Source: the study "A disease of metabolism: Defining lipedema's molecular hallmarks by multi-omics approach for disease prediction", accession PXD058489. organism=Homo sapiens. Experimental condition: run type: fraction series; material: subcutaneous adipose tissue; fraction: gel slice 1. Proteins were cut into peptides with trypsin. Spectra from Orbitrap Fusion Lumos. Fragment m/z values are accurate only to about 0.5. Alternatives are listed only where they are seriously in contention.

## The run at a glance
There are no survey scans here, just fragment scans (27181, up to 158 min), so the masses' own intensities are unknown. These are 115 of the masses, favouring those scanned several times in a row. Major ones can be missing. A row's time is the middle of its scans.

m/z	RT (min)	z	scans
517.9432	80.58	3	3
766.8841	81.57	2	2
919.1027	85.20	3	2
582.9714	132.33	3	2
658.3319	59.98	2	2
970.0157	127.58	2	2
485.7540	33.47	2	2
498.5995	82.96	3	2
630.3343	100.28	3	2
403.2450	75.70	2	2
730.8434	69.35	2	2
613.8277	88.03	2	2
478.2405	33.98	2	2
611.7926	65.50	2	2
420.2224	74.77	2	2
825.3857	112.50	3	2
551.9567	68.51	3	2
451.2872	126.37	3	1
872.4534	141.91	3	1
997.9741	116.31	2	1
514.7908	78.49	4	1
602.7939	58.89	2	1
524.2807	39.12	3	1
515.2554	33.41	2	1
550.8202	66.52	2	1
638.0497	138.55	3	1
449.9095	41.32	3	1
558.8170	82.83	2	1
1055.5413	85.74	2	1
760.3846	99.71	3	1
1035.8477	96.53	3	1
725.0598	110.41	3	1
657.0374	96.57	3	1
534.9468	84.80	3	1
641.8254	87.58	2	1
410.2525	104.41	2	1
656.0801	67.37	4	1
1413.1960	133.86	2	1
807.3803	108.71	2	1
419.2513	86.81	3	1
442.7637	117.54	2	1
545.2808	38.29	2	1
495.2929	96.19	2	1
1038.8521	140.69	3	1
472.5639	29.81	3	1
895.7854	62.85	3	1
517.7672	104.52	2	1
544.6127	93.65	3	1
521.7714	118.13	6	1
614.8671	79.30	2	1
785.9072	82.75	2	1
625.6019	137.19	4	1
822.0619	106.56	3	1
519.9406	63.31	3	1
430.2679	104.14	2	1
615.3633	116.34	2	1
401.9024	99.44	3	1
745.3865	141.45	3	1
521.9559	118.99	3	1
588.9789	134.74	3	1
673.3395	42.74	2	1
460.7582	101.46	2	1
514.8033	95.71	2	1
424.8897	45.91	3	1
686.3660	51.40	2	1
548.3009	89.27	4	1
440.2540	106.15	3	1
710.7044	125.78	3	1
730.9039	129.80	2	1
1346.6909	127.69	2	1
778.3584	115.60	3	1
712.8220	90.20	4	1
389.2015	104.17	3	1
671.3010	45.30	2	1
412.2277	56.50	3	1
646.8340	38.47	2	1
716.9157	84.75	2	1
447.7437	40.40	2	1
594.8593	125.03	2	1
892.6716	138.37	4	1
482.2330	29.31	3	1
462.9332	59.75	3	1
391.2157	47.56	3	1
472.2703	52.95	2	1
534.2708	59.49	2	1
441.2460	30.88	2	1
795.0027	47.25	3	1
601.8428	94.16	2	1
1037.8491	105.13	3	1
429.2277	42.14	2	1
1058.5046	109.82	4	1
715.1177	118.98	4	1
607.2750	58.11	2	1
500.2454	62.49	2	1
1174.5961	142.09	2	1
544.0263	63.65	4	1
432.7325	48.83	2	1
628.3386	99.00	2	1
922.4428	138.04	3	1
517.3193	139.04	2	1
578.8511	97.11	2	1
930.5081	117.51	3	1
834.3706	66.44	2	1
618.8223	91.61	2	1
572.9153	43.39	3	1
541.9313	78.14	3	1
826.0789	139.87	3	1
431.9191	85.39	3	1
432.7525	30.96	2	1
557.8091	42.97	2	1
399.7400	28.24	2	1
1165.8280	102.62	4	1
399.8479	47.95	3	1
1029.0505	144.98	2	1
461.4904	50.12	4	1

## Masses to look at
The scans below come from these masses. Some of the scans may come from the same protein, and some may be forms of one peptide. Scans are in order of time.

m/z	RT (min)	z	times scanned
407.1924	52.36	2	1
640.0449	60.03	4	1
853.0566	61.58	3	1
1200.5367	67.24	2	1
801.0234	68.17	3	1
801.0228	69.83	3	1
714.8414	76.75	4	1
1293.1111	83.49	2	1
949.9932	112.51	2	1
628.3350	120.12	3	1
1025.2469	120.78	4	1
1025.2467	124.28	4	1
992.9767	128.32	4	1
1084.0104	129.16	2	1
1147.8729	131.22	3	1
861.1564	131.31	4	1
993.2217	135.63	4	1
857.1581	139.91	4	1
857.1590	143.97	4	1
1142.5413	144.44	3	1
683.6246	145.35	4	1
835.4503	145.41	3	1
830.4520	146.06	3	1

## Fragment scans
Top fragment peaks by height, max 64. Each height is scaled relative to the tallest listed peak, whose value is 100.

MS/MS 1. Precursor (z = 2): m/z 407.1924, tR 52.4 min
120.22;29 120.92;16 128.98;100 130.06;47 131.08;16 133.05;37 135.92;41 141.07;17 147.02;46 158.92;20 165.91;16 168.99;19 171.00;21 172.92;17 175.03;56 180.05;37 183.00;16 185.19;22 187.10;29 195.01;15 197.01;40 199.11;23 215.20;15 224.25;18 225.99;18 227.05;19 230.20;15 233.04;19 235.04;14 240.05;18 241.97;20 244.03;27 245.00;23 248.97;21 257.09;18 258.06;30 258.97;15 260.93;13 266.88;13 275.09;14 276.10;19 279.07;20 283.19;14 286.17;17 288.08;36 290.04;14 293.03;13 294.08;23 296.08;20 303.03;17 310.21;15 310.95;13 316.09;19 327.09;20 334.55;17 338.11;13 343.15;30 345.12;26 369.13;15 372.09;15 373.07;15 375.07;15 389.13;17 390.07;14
Top candidate: none found

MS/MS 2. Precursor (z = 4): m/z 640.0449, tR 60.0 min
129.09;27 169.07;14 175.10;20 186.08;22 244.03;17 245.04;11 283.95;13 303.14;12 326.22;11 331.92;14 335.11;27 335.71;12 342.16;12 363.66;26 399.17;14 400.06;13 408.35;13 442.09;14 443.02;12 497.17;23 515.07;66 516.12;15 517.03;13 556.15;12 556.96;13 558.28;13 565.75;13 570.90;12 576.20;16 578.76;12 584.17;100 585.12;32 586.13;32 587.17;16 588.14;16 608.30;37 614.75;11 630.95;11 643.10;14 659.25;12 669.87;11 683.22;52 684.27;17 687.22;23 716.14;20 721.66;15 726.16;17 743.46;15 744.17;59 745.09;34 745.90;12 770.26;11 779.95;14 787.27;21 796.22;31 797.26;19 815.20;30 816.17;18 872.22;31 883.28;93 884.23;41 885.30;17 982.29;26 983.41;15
Top candidate: RQDDATGAGQDSEN[+0.9840]EVSLVSGHQR
Certainty: high
Source protein: Ankyrin-1 (ANK1, P16157)
Peak annotations: 584.17: y5+; 883.28: y8+; 515.07: b4+; 744.17: b7+; 683.22: y6+; 884.23: y8+ 13C; 745.09: b7+ 13C; 586.13: b5+; 585.12: y5+ 13C; 872.22: b9+ or y16++; 796.22: y7+; 815.20: b8+; 982.29: b10-H2O+ or y9+; 687.22: b6+; 497.17: y4+; 787.27: a8+; 175.10: y1+; 716.14: a7+; 797.26: y7+ 13C; 816.17: b8+ 13C; 684.27: y6+ 13C; 726.16: b7-H2O+; 587.17: b5+ 13C; 516.12: b4+ 13C; 721.66: y13++; 442.09: y8++; 558.28: b11++; 342.16: y6++; 303.14: y2+; 556.15: y10++

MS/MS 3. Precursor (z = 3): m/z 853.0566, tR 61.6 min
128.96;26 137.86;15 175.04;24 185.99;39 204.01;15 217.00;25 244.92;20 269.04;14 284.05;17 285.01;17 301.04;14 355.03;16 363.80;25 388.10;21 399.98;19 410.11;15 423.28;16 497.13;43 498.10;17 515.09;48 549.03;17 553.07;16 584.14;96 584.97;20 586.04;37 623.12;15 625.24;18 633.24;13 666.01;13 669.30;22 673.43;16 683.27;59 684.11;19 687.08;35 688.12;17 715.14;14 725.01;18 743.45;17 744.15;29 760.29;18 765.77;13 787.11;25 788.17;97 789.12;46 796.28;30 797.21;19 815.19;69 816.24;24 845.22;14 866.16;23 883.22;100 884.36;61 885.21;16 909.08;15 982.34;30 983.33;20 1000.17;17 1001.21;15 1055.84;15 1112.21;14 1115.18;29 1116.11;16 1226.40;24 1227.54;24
Same neutral mass as scan 2, at another charge, but 2 min later. Recurring here: that scan's b7+, b8+, y1+, y4+, y5+, y6+, y7+ and y8+.
Top candidate: RQDDATGAGQDSEN[+0.9840]EVSLVSGHQR
Certainty: moderate
Also possible: RQDDATGAGQ[+0.9840]DSENEVSLVSGHQR (very low)
Source protein: Ankyrin-1 (ANK1, P16157)
Peak annotations (best match): 883.22: y8+; 788.17: b15++; 584.14: y5+; 815.19: b8+; 884.36: y8+ 13C; 683.27: y6+; 515.09: b4+; 497.13: y4+; 586.04: b5+; 687.08: b6+; 982.34: y9+; 796.28: y7+; 744.15: b7+; 1115.18: b11+; 128.96: a1+; 816.24: b8+ 13C; 1226.40: y11+; 175.04: y1+; 1227.54: y11+ 13C; 584.97: y5+ 13C; 983.33: y9+ 13C; 684.11: y6+ 13C; 399.98: b3+; 1000.17: b10+; 285.01: b2+; 498.10: y4+ 13C; 688.12: b6+ 13C; 1116.11: b11+ 13C; 666.01: b13++

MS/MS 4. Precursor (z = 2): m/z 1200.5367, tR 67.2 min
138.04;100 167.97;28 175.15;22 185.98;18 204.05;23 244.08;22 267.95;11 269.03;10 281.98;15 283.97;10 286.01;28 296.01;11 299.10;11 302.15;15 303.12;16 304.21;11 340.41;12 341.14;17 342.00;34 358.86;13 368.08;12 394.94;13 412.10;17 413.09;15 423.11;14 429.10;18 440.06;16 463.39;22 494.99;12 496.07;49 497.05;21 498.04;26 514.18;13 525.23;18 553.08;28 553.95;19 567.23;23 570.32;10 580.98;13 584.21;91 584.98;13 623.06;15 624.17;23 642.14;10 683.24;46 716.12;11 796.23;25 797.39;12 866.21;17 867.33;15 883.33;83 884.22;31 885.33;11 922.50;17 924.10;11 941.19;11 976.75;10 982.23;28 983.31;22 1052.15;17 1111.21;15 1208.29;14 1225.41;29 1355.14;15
Relative to scan 2, this peptide measures about 157.09 Da lighter. Shared peaks include scan 2's y1+, y2+, y5+, y6+, y7+ and y8+.
Top candidate: QDDATGAGQDSENEVSLVSGHQR
Certainty: very high
Source protein: Ankyrin-1 (ANK1, P16157)
Peak annotations: 584.21: y5+; 883.33: y8+; 683.24: y6+; 342.00: b3-NH3+; 884.22: y8+ 13C; 1225.41: y11+; 982.23: y9+; 286.01: y2-NH3+; 796.23: y7+; 983.31: y9+ 13C; 175.15: y1+; 244.08: b2+; 412.10: b4-H2O+; 303.12: y2+; 440.06: y3+; 1111.21: y10+; 423.11: y3-NH3+; 358.86: b3+; 514.18: b5-NH3+; 797.39: y7+ 13C; 941.19: b10-H2O+; 716.12: b8+; 642.14: b7-NH3+

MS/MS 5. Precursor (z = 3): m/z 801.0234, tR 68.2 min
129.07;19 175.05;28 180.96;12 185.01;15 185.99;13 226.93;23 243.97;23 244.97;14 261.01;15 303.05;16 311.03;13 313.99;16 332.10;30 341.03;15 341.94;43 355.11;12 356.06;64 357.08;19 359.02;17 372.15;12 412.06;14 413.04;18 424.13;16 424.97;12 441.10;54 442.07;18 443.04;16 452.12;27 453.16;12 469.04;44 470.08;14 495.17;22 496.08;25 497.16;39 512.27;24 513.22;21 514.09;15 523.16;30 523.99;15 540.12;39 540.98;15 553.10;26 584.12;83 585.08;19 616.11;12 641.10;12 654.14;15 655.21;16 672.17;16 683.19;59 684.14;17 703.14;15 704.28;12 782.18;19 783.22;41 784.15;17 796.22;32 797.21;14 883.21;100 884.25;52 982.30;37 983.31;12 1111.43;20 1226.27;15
Relative to scan 4, the neutral mass is about 0.99 Da heavier. Recurring here: that scan's y1+, y2+, y5+, y6+, y7+, y8+, y9+ and y10+.
Top candidate: QDDATGAGQDSEN[+0.9840]EVSLVSGHQR
Certainty: moderate
Also possible: QDDATGAGQ[+0.9840]DSENEVSLVSGHQR (very low)
Source protein: Ankyrin-1 (ANK1, P16157)
Peak annotations (best match): 883.21: y8+; 584.12: y5+; 683.19: y6+; 884.25: y8+ 13C; 341.94: b3-NH3+ or y6++; 497.16: y4+; 982.30: y9+; 796.22: y7+; 175.05: y1+; 226.93: b2-NH3+; 243.97: b2+; 1111.43: y10+; 585.08: y5+ 13C; 413.04: b4-NH3+; 684.14: y6+ 13C; 359.02: b3+; 303.05: y2+; 1226.27: y11+; 341.03: b3-H2O+; 797.21: y7+ 13C; 412.06: b4-H2O+; 983.31: y9+ 13C; 641.10: b7-H2O+

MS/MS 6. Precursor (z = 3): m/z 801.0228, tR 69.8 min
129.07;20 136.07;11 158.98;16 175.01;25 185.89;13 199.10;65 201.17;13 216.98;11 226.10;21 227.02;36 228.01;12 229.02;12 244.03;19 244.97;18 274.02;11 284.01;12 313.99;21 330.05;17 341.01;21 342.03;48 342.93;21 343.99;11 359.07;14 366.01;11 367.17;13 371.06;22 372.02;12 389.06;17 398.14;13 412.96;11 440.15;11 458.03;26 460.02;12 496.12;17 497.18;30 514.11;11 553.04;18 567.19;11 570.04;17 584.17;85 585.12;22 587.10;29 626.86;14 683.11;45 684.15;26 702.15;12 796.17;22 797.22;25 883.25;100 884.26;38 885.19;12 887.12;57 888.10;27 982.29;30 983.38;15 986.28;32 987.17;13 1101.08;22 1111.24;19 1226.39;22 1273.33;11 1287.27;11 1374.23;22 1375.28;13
Top candidate: QDDATGAGQDSEN[+0.9840]EVSLVSGHQR
Certainty: very low
Source protein: Ankyrin-1 (ANK1, P16157), if the peptide is right
Peak annotations: 883.25: y8+; 584.17: y5+; 342.03: y6++ or b3-NH3+; 683.11: y6+; 884.26: y8+ 13C; 227.02: b2-NH3+; 986.28: y19++; 497.18: y4+; 982.29: y9+; 684.15: y6+ 13C; 175.01: y1+; 585.12: y5+ 13C; 796.17: y7+; 1226.39: y11+; 341.01: b3-H2O+; 244.03: b2+; 1111.24: y10+; 570.04: b6-H2O+; 983.38: y9+ 13C; 359.07: b3+; 412.96: b4-NH3+; 440.15: y3+

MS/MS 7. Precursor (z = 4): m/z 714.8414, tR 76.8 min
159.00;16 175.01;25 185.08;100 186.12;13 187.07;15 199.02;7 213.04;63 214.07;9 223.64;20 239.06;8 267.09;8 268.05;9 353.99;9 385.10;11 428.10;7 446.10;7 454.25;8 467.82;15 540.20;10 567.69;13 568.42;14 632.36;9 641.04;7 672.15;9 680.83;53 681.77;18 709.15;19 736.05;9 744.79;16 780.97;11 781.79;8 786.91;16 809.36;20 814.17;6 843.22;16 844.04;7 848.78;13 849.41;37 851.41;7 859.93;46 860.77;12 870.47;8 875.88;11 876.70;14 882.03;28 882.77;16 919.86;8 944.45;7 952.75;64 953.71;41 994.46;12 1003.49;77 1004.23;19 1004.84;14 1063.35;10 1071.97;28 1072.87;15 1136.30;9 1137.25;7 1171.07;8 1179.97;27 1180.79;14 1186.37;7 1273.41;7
Top candidate: VLVSVSEHTWTEQPEAESSQADRDR
Certainty: very high
Source protein: Ankyrin-1 (ANK1, P16157)
Peak annotations: 185.08: a2+; 1003.49: y17++; 952.75: y16++; 213.04: b2+; 680.83: y12++; 859.93: y15++; 849.41: y22+++; 1071.97: y18++; 1179.97: y20++; 175.01: y1+; 809.36: y14++; 223.64: y3++; 744.79: y13++; 159.00: W immonium; 467.82: y8++ or b9-H2O++; 567.69: y10++ or y15-H2O+++; 994.46: y17-H2O++; 1063.35: y9+; 540.20: y14+++; 632.36: y5+ or y11++; 1136.30: y19++; 1171.07: y20-H2O++; 454.25: y12+++; 919.86: y24+++; 446.10: y3+; 1273.41: y22++; 851.41: b8+; 428.10: y3-H2O+

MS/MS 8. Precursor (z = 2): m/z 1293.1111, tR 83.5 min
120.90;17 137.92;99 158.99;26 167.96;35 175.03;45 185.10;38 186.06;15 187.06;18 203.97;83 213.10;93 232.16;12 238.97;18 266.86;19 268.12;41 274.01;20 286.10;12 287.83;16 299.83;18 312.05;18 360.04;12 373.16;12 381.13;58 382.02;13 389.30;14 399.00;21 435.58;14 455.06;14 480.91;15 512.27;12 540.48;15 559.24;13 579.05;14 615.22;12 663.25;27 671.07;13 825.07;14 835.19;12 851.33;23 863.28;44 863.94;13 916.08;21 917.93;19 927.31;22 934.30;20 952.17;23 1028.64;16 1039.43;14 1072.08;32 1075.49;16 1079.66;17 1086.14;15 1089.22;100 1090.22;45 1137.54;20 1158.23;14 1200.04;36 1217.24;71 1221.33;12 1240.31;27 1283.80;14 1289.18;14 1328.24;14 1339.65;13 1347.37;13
Against scan 7, the neutral mass is about 271.13 Da lighter. Shared peaks include that scan's b2+, b8+ and y1+. Shifted by that mass, divided by the ion's charge: that scan's y22++ to 1137.54 (y20++ here).
Top candidate: VLVSVSEHTWTEQPEAESSQADR
Certainty: high
Source protein: Ankyrin-1 (ANK1, P16157)
Peak annotations: 1089.22: y10+; 213.10: b2+; 1217.24: y11+; 381.13: b4-H2O+; 1090.22: y10+ 13C; 175.03: y1+; 863.28: y8+; 185.10: a2+; 663.25: y6+; 158.99: W immonium; 851.33: b8+; 952.17: b9+; 399.00: b4+; 934.30: b9-H2O+; 1137.54: y20++; 312.05: b3+; 1283.80: precursor-H2O++; 382.02: b4-H2O+ 13C

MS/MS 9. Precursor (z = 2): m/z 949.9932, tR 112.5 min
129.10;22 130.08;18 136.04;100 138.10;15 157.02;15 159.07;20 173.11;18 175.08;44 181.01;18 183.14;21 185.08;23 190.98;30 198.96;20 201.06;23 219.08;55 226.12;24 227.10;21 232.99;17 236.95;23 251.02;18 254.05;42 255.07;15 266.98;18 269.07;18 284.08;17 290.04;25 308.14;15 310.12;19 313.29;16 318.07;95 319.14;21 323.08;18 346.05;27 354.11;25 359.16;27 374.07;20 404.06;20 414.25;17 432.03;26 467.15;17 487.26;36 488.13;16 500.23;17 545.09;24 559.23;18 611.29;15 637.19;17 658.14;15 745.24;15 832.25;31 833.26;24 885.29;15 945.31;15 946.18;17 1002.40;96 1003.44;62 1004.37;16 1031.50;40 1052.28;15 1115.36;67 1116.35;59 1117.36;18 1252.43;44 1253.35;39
Top candidate: M[+15.9949]AVISEHLGLSWAELAR
Certainty: very high
Source protein: Ankyrin-1 (ANK1, P16157)
Peak annotations: 1002.40: y9+; 318.07: b3+; 1115.36: y10+; 1003.44: y9+ 13C; 1116.35: y10+ 13C; 219.08: b2+; 1252.43: y11+; 175.08: y1+; 1253.35: y11+ 13C; 832.25: y7+; 190.98: a2+; 359.16: y3+; 290.04: a3+; 201.06: b2-H2O+; 159.07: W immonium; 559.23: y5+; 500.23: b5-H2O+; 945.31: y8+; 745.24: y6+; 157.02: y1-H2O+

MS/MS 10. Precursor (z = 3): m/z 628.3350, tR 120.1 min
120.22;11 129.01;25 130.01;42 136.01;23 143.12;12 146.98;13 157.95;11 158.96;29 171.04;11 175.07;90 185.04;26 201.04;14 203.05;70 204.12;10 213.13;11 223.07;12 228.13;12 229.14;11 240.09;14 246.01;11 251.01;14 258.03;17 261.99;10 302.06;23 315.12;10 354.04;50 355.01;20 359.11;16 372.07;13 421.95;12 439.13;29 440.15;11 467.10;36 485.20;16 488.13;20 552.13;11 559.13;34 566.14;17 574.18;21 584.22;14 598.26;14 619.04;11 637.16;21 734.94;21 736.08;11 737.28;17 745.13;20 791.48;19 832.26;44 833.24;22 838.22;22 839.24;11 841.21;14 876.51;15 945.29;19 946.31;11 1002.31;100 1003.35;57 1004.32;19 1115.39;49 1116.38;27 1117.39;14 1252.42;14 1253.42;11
Against scan 9, this peptide measures about 15.99 Da lighter. Recurring here: that scan's y3+, y5+, y6+, y7+, y8+, y9+, y10+ and y11+. Moved by the same mass: that scan's b2+ to 203.05, b3+ to 302.06.
Top candidate: MAVISEHLGLSWAELAR
Certainty: very high
Source protein: Ankyrin-1 (ANK1, P16157)
Peak annotations: 1002.31: y9+; 175.07: y1+; 203.05: b2+; 1003.35: y9+ 13C; 1115.39: y10+; 832.26: y7+; 559.13: y5+; 158.96: W immonium; 1116.38: y10+ 13C; 302.06: b3+; 833.24: y7+ 13C; 734.94: y13++; 488.13: y4+; 745.13: y6+; 945.29: y8+; 791.48: y14++; 359.11: y3+; 876.51: y16++; 1252.42: y11+; 841.21: y15++; 157.95: y1-NH3+; 946.31: y8+ 13C; 246.01: y2+; 1253.42: y11+ 13C

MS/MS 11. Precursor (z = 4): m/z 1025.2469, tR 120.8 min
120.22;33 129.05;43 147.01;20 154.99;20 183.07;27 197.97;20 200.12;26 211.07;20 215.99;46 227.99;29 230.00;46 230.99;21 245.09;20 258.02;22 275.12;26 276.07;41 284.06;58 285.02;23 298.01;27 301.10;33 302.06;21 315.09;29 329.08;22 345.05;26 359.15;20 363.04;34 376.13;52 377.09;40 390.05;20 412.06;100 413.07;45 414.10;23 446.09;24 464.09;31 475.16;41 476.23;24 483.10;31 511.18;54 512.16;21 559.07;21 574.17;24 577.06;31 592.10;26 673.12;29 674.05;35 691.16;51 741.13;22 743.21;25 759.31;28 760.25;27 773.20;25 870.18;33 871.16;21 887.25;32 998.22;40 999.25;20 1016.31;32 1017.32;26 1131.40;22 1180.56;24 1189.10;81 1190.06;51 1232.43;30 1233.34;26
Top candidate: NTFTQVVQGN[+0.9840]EFQNIPGEQVTEEQFTDEQGNIVTKK
Certainty: very low
Also possible: NTFTQVVQGNEFQN[+0.9840]IPGEQVTEEQFTDEQGNIVTKK (very low); NTFTQVVQGNEFQ[+0.9840]NIPGEQVTEEQFTDEQGNIVTKK (very low); NTFTQVVQGNEFQNIPGEQVTEEQFTDEQGNIVTKK isolated at M+1 (very low)
Source protein: Ankyrin-1 (ANK1, P16157), if the peptide is right
Peak annotations (best match): 1189.10: y21++; 376.13: y3+; 691.16: b6+; 215.99: b2+; 129.05: y1-H2O+; 475.16: y4+; 363.04: b3+; 887.25: y8+; 1016.31: y9+; 464.09: b4+; 1232.43: y11+; 673.12: b6-H2O+; 759.31: y7+; 592.10: b5+; 1017.32: y9+ 13C; 275.12: y2+; 345.05: b3-H2O+; 1233.34: y11+ 13C; 773.20: b7-NH3+; 574.17: b5-H2O+; 446.09: b4-H2O+; 258.02: y2-NH3+; 1131.40: y10+; 147.01: y1+; 359.15: y3-NH3+; 197.97: b2-H2O+

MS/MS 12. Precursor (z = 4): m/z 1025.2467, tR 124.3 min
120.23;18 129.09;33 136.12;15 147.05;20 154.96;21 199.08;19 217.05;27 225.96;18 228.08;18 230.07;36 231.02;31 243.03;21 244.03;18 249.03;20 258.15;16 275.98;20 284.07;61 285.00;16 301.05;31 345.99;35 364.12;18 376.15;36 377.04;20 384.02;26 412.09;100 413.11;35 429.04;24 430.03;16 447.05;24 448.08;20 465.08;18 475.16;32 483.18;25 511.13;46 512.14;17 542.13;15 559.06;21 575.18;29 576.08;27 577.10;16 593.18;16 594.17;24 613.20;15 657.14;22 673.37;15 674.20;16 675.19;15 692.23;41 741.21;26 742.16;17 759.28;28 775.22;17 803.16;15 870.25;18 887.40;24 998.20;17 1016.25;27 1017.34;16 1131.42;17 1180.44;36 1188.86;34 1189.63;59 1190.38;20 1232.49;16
Top candidate: N[+0.9840]TFTQVVQGNEFQNIPGEQVTEEQFTDEQGNIVTKK
Certainty: high
Source protein: Ankyrin-1 (ANK1, P16157)
Peak annotations: 692.23: b6+; 376.15: y3+; 345.99: b3-H2O+; 1188.86: y21++; 475.16: y4+; 575.18: b5-H2O+; 759.28: y7+; 217.05: b2+; 887.40: y8+; 447.05: b4-H2O+; 147.05: y1+; 465.08: b4+; 364.12: b3+; 1131.42: y10+; 593.18: b5+; 1232.49: y11+; 674.20: b6-H2O+

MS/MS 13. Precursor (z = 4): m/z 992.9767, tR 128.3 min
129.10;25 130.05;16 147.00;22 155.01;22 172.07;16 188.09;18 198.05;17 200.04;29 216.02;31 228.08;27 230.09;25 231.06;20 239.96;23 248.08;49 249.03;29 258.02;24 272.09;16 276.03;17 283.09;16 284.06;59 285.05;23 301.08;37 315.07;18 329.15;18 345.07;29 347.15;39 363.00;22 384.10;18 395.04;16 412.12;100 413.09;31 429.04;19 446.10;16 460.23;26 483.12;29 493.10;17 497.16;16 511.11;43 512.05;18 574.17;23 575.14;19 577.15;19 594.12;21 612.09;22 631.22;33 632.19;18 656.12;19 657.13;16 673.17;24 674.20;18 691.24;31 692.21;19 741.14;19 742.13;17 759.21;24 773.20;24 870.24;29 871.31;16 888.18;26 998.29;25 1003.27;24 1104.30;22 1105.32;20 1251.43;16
Top candidate: NTFTQVVQGNEFQNIPGEQVTEEQFTDEQGNIVTK
Certainty: high
Source protein: Ankyrin-1 (ANK1, P16157)
Peak annotations: 248.08: y2+; 347.15: y3+; 631.22: y6+; 691.24: b6+; 216.02: b2+; 345.07: b3-H2O+; 460.23: y4+; 230.09: y2-H2O+; 673.17: b6-H2O+; 759.21: y7+; 574.17: b5-H2O+ or y5+; 363.00: b3+; 147.00: y1+; 632.19: y6+ 13C; 329.15: y3-H2O+; 188.09: a2+; 198.05: b2-H2O+; 1251.43: y11+; 446.10: b4-H2O+

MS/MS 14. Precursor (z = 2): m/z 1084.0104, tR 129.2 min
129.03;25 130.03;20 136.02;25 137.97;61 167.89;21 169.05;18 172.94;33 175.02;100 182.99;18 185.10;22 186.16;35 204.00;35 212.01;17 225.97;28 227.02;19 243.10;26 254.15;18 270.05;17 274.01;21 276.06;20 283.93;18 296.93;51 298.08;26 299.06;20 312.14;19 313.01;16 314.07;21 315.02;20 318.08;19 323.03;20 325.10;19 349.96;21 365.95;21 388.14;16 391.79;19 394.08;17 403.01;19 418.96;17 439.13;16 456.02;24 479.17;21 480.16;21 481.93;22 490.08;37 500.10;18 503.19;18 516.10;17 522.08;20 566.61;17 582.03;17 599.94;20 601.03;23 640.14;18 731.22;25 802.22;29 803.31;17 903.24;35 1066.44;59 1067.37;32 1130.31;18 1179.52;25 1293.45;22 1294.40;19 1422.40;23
Top candidate: EGQNANMENLYTALQSIDR
Certainty: very high
Source protein: Ankyrin-1 (ANK1, P16157)
Peak annotations: 175.02: y1+; 1066.44: y9+; 296.93: b3-H2O+; 490.08: y4+; 903.24: y8+; 1067.37: y9+ 13C; 802.22: y7+; 136.02: Y immonium; 731.22: y6+; 1179.52: y10+; 1422.40: y12+; 601.03: y5-NH3+; 1293.45: y11+; 481.93: b5-H2O+; 1294.40: y11+ 13C; 403.01: y3+; 500.10: b5+; 803.31: y7+ 13C

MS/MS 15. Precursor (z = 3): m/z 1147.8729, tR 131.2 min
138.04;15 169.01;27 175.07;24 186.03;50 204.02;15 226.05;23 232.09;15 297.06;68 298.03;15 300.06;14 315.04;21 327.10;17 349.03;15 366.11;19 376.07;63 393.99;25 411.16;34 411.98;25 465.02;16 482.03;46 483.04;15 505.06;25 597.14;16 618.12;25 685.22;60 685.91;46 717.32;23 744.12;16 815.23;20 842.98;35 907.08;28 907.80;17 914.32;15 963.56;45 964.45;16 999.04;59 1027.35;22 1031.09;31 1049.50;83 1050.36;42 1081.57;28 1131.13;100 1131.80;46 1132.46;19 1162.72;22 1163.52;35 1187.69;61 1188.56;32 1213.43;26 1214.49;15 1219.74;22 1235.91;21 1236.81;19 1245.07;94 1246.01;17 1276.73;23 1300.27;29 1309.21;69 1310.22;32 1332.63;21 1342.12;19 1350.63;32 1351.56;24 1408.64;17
Top candidate: EGQNANM[+15.9949]ENLYTALQSIDRGEIVNM[+15.9949]LEGSGR
Certainty: high
Source protein: Ankyrin-1 (ANK1, P16157)
Peak annotations: 297.06: b3-H2O+; 376.07: y4+; 1163.52: y21++; 411.16: b4-H2O+; 1031.09: y19++; 1081.57: y20++; 169.01: b2-H2O+; 505.06: y5+; 618.12: y6+; 175.07: y1+; 717.32: y13++; 1276.73: y23++; 1219.74: y22++; 315.04: b3+; 597.14: b6-NH3+; 232.09: y2+

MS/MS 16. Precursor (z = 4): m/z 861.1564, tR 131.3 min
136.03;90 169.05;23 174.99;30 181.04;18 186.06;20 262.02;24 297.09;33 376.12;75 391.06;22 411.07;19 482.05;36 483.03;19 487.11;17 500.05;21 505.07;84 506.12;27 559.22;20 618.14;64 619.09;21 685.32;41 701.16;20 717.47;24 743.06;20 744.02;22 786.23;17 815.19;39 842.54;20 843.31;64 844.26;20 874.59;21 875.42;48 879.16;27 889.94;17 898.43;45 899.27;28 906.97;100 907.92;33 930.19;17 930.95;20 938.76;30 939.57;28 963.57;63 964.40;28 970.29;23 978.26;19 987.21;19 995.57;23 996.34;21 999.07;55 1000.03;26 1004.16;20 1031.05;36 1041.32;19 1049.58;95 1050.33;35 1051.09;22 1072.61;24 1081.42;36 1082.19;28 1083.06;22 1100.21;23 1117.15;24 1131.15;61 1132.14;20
Same neutral mass as scan 15, at another charge and at about the same time. Shared peaks include scan 15's y1+, y4+, y5+, y6+, y13++, y19++ and y20++.
Top candidate: EGQNANM[+15.9949]ENLYTALQSIDRGEIVNM[+15.9949]LEGSGR
Certainty: very high
Source protein: Ankyrin-1 (ANK1, P16157)
Peak annotations: 136.03: Y immonium; 505.07: y5+; 376.12: y4+; 618.14: y6+; 875.42: y16++; 1081.42: y20++; 1031.05: y19++; 482.05: b5-H2O+; 297.09: b3-H2O+; 174.99: y1+; 879.16: y8+; 506.12: y5+ 13C; 1117.15: b10+; 717.47: y13++; 1072.61: y20-H2O++; 995.57: y18++; 619.09: y6+ 13C; 500.05: b5+; 1004.16: b9+; 411.07: b4-H2O+; 978.26: y9+; 487.11: y5-H2O+

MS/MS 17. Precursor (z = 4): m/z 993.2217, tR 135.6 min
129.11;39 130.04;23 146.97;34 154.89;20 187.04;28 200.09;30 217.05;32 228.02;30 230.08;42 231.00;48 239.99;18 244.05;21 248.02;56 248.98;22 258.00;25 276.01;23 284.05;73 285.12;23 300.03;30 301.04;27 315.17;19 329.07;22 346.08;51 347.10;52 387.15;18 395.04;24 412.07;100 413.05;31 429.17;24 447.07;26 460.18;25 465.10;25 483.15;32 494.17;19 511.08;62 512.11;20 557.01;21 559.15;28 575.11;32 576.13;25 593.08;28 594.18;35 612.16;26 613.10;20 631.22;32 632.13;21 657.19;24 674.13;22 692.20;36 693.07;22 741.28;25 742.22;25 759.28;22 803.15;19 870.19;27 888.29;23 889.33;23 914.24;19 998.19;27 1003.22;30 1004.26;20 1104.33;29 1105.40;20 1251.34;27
Relative to scan 13, this peptide measures about 0.98 Da heavier. Shared peaks include that scan's y1+, y2+, y3+, y4+, y6+ and y7+.
Top candidate: N[+0.9840]TFTQVVQGNEFQNIPGEQVTEEQFTDEQGNIVTK
Certainty: high
Source protein: Ankyrin-1 (ANK1, P16157)
Peak annotations: 248.02: y2+; 347.10: y3+; 231.00: y2-NH3+ or y4++; 692.20: b6+; 146.97: y1+; 217.05: b2+; 575.11: b5-H2O+; 631.22: y6+; 1104.33: y10+; 593.08: b5+; 447.07: b4-H2O+; 465.10: b4+; 460.18: y4+; 741.28: y7-H2O+; 888.29: y8+; 759.28: y7+; 329.07: y3-H2O+; 674.13: b6-H2O+; 1105.40: y10+ 13C

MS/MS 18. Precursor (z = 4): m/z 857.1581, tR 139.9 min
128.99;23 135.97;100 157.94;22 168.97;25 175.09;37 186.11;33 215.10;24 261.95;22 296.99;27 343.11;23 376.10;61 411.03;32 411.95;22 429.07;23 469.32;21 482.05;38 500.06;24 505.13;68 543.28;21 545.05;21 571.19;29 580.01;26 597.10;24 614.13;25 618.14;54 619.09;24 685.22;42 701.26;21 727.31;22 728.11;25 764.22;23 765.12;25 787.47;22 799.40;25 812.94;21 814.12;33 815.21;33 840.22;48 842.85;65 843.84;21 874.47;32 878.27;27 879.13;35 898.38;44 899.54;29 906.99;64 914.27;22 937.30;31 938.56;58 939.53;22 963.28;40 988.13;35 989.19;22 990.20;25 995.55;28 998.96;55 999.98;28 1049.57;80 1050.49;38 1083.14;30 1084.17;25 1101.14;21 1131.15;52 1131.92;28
Compared with scan 16, the neutral mass is about 15.99 Da lighter. Shared peaks include scan 16's b5+, y1+, y4+, y5+, y6+, y8+ and y18++.
Top candidate: EGQNANMENLYTALQSIDRGEIVNM[+15.9949]LEGSGR
Certainty: high
Source protein: Ankyrin-1 (ANK1, P16157)
Peak annotations: 135.97: Y immonium; 505.13: y5+; 376.10: y4+; 618.14: y6+; 175.09: y1+; 879.13: y8+; 988.13: b9+ or b18-H2O++; 411.03: b4-H2O+; 995.55: y18++; 296.99: b3-H2O+; 765.12: y7+; 168.97: b2-H2O+; 728.11: b7-NH3+; 614.13: b6+; 619.09: y6+ 13C; 215.10: y2-NH3+ or b4++; 597.10: b6-NH3+; 500.06: b5+; 429.07: b4+; 727.31: b7-H2O+; 157.94: y1-NH3+ or b3++

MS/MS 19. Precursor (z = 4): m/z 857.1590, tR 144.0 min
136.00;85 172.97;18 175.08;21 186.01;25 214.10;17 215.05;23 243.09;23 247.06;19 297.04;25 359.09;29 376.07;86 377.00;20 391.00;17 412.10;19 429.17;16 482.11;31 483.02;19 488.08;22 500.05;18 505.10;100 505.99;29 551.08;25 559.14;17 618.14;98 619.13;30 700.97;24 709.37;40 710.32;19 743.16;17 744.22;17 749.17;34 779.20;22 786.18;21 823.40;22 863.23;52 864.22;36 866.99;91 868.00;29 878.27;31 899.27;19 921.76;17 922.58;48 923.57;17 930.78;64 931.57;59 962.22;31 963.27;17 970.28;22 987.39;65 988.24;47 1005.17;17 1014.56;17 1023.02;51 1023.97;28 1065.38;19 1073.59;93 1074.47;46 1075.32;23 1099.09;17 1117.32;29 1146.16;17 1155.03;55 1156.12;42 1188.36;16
The same precursor as scan 18, but 4 min later. A modification may sit on another residue here, which would move the fragments between the two sites. Shared peaks include scan 18's b4+, b5+, y1+, y4+, y5+ and y6+.
Top candidate: EGQNANM[+15.9949]ENLYTALQSIDRGEIVNMLEGSGR
Certainty: very high
Source protein: Ankyrin-1 (ANK1, P16157)
Peak annotations: 505.10: y5+; 618.14: y6+; 1073.59: y20++; 866.99: y16++; 376.07: y4+; 136.00: Y immonium; 987.39: y18++; 930.78: y17++; 1155.03: y21++; 863.23: y8+; 1023.02: y19++; 709.37: y13++; 864.22: y8+ 13C; 749.17: y7+; 482.11: b5-H2O+ or y9++; 962.22: y9+; 619.13: y6+ 13C; 1117.32: b10+; 505.99: y5+ 13C; 297.04: b3-H2O+; 215.05: b4++ or y2-NH3+; 823.40: y15++; 488.08: y5-NH3+; 175.08: y1+; 377.00: y4+ 13C; 500.05: b5+; 743.16: b7-H2O+; 963.27: y9+ 13C; 429.17: b4+

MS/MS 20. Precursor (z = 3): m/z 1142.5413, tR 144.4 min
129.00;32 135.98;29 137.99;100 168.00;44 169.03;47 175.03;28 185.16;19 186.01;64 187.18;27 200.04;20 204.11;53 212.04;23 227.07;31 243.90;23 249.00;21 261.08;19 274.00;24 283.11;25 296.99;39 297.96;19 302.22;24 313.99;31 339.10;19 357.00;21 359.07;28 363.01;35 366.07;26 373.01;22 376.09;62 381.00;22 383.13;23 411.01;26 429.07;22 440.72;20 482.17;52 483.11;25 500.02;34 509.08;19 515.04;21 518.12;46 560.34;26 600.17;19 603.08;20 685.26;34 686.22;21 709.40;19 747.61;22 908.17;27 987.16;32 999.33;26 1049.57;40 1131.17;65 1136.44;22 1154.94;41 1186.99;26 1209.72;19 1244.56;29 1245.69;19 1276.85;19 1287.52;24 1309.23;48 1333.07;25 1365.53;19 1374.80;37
Same neutral mass as scan 18, in a different charge state, but 5 min later. A modification may sit on another residue here, which would move the fragments between the two sites. Shared peaks include that scan's b4+, b5+, y1+ and y4+.
Top candidate: EGQNANM[+15.9949]ENLYTALQSIDRGEIVNMLEGSGR
Certainty: high
Source protein: Ankyrin-1 (ANK1, P16157)
Peak annotations: 376.09: y4+; 482.17: b5-H2O+ or y9++; 169.03: b2-H2O+; 1154.94: y21++; 296.99: b3-H2O+; 500.02: b5+; 987.16: y18++ or b9-NH3+; 1244.56: y12-NH3+; 135.98: Y immonium; 359.07: y4-NH3+; 175.03: y1+; 411.01: b4-H2O+; 1333.07: y24++; 1136.44: precursor-H2O+++; 429.07: b4+; 603.08: y11++; 600.17: y6-H2O+; 709.40: y13++; 1245.69: y12-NH3+ 13C

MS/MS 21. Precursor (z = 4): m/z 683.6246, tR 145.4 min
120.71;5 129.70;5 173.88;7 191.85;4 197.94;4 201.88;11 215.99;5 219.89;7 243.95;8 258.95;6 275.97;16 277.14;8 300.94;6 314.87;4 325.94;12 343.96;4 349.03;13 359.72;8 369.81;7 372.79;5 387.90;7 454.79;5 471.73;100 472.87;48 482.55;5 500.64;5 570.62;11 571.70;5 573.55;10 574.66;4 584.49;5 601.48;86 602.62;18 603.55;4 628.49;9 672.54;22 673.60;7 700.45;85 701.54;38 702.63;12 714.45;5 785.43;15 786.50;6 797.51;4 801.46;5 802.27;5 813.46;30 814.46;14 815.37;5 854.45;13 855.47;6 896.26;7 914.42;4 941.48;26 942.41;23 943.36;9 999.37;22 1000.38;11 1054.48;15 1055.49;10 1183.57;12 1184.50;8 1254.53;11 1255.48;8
Top candidate: SRDIEVLEGMSLFAELSGNLVPVKK
Certainty: very high
Source protein: Ankyrin-1 (ANK1, P16157)
Peak annotations: 471.73: b8++; 601.48: b5+; 700.45: b6+; 813.46: b7+; 941.48: y9+; 999.37: b9+; 602.62: b5+ 13C; 785.43: a7+; 1054.48: y10+; 814.46: b7+ 13C; 854.45: y8+; 1183.57: y11+; 1254.53: y12+; 1000.38: b9+ 13C; 1055.49: y10+ 13C; 1255.48: y12+ 13C; 243.95: b2+; 1184.50: y11+ 13C; 855.47: y8+ 13C; 801.46: y15++; 215.99: a2+; 914.42: a8+; 797.51: y7+

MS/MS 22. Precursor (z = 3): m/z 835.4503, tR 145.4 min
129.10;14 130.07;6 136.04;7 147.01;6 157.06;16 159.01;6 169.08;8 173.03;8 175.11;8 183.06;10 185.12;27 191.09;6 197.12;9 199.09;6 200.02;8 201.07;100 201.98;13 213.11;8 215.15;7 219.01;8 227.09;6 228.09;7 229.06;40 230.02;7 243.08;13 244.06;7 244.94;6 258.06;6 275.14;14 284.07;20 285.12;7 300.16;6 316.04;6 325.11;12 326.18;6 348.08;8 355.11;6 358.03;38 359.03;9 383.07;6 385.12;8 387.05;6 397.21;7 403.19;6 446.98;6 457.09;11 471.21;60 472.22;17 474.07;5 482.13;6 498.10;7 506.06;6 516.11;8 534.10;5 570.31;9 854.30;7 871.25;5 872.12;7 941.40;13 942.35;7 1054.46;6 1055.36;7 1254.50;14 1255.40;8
Against scan 21, this peptide measures about 227.14 Da lighter. Recurring here: that scan's y9+, y10+ and y12+. Shifted by that mass: that scan's y7+ to 570.31 (y5+ here).
Top candidate: DIEVLEGM[+15.9949]SLFAELSGNLVPVKK
Certainty: very high
Source protein: Ankyrin-1 (ANK1, P16157)
Peak annotations: 201.07: a2+; 471.21: y4+; 229.06: b2+; 358.03: b3+; 472.22: y4+ 13C; 1254.50: y12+; 275.14: y2+; 941.40: y9+; 457.09: b4+; 359.03: b3+ 13C; 570.31: y5+; 1255.40: y12+ 13C; 942.35: y9+ 13C; 147.01: y1+; 1054.46: y10+; 258.06: y2-NH3+

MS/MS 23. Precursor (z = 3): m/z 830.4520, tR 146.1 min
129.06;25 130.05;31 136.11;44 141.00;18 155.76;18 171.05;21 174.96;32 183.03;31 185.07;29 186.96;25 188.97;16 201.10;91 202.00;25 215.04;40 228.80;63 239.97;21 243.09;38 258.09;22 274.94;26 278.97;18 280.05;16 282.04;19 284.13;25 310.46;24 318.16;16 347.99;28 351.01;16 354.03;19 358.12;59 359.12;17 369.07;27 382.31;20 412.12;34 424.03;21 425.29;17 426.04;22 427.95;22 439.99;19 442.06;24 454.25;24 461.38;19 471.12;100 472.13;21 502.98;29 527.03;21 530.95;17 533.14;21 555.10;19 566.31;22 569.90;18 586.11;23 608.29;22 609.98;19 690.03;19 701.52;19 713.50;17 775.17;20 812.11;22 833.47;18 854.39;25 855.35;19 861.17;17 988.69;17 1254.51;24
Top candidate: DIEVLEGMSLFAELSGNLVPVKK isolated at M+1
Certainty: high
Source protein: Ankyrin-1 (ANK1, P16157)
Peak annotations: 471.12: y4+; 201.10: a2+; 228.80: b2+; 358.12: b3+; 274.94: y2+; 854.39: y8+; 1254.51: y12+; 258.09: y2-NH3+; 472.13: y4+ 13C; 701.52: y13++; 359.12: b3+ 13C

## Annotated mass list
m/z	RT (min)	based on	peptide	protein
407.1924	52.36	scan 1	no label	-
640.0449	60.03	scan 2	RQDDATGAGQDSEN[+0.9840]EVSLVSGHQR	ANK1
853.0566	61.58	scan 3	RQDDATGAGQDSEN[+0.9840]EVSLVSGHQR (site uncertain)	ANK1
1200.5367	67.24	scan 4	QDDATGAGQDSENEVSLVSGHQR	ANK1
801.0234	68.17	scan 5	QDDATGAGQDSEN[+0.9840]EVSLVSGHQR (site uncertain)	ANK1
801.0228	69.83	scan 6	QDDATGAGQDSEN[+0.9840]EVSLVSGHQR (only a guess)	ANK1, if the peptide is right
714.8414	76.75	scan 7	VLVSVSEHTWTEQPEAESSQADRDR	ANK1
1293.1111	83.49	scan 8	VLVSVSEHTWTEQPEAESSQADR	ANK1
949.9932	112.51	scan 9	M[+15.9949]AVISEHLGLSWAELAR	ANK1
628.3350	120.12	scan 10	MAVISEHLGLSWAELAR	ANK1
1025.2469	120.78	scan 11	NTFTQVVQGN[+0.9840]EFQNIPGEQVTEEQFTDEQGNIVTKK (only a guess)	ANK1, if the peptide is right
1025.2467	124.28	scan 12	N[+0.9840]TFTQVVQGNEFQNIPGEQVTEEQFTDEQGNIVTKK	ANK1
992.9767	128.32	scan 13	NTFTQVVQGNEFQNIPGEQVTEEQFTDEQGNIVTK	ANK1
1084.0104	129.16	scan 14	EGQNANMENLYTALQSIDR	ANK1
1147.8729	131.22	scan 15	EGQNANM[+15.9949]ENLYTALQSIDRGEIVNM[+15.9949]LEGSGR	ANK1
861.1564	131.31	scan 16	EGQNANM[+15.9949]ENLYTALQSIDRGEIVNM[+15.9949]LEGSGR	ANK1
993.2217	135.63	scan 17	N[+0.9840]TFTQVVQGNEFQNIPGEQVTEEQFTDEQGNIVTK	ANK1
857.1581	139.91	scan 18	EGQNANMENLYTALQSIDRGEIVNM[+15.9949]LEGSGR	ANK1
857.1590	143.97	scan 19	EGQNANM[+15.9949]ENLYTALQSIDRGEIVNMLEGSGR	ANK1
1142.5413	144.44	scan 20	EGQNANM[+15.9949]ENLYTALQSIDRGEIVNMLEGSGR	ANK1
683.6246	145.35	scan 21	SRDIEVLEGMSLFAELSGNLVPVKK	ANK1
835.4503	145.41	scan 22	DIEVLEGM[+15.9949]SLFAELSGNLVPVKK	ANK1
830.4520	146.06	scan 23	DIEVLEGMSLFAELSGNLVPVKK isolated at M+1	ANK1

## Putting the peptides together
- Scans 2, 3, 4, 5, 7, 8, 9, 10, 12, 13, 14, 15, 16, 17, 18, 19, 20, 21, 22 and 23: 11 peptides of Ankyrin-1 (ANK1, P16157). These scans cover residues 1282-1306, 1407-1423, 1458-1488, 1655-1678, 1753-1777 and 1791-1826 of its 1881 residues. Scans 6 and 11 may belong here too.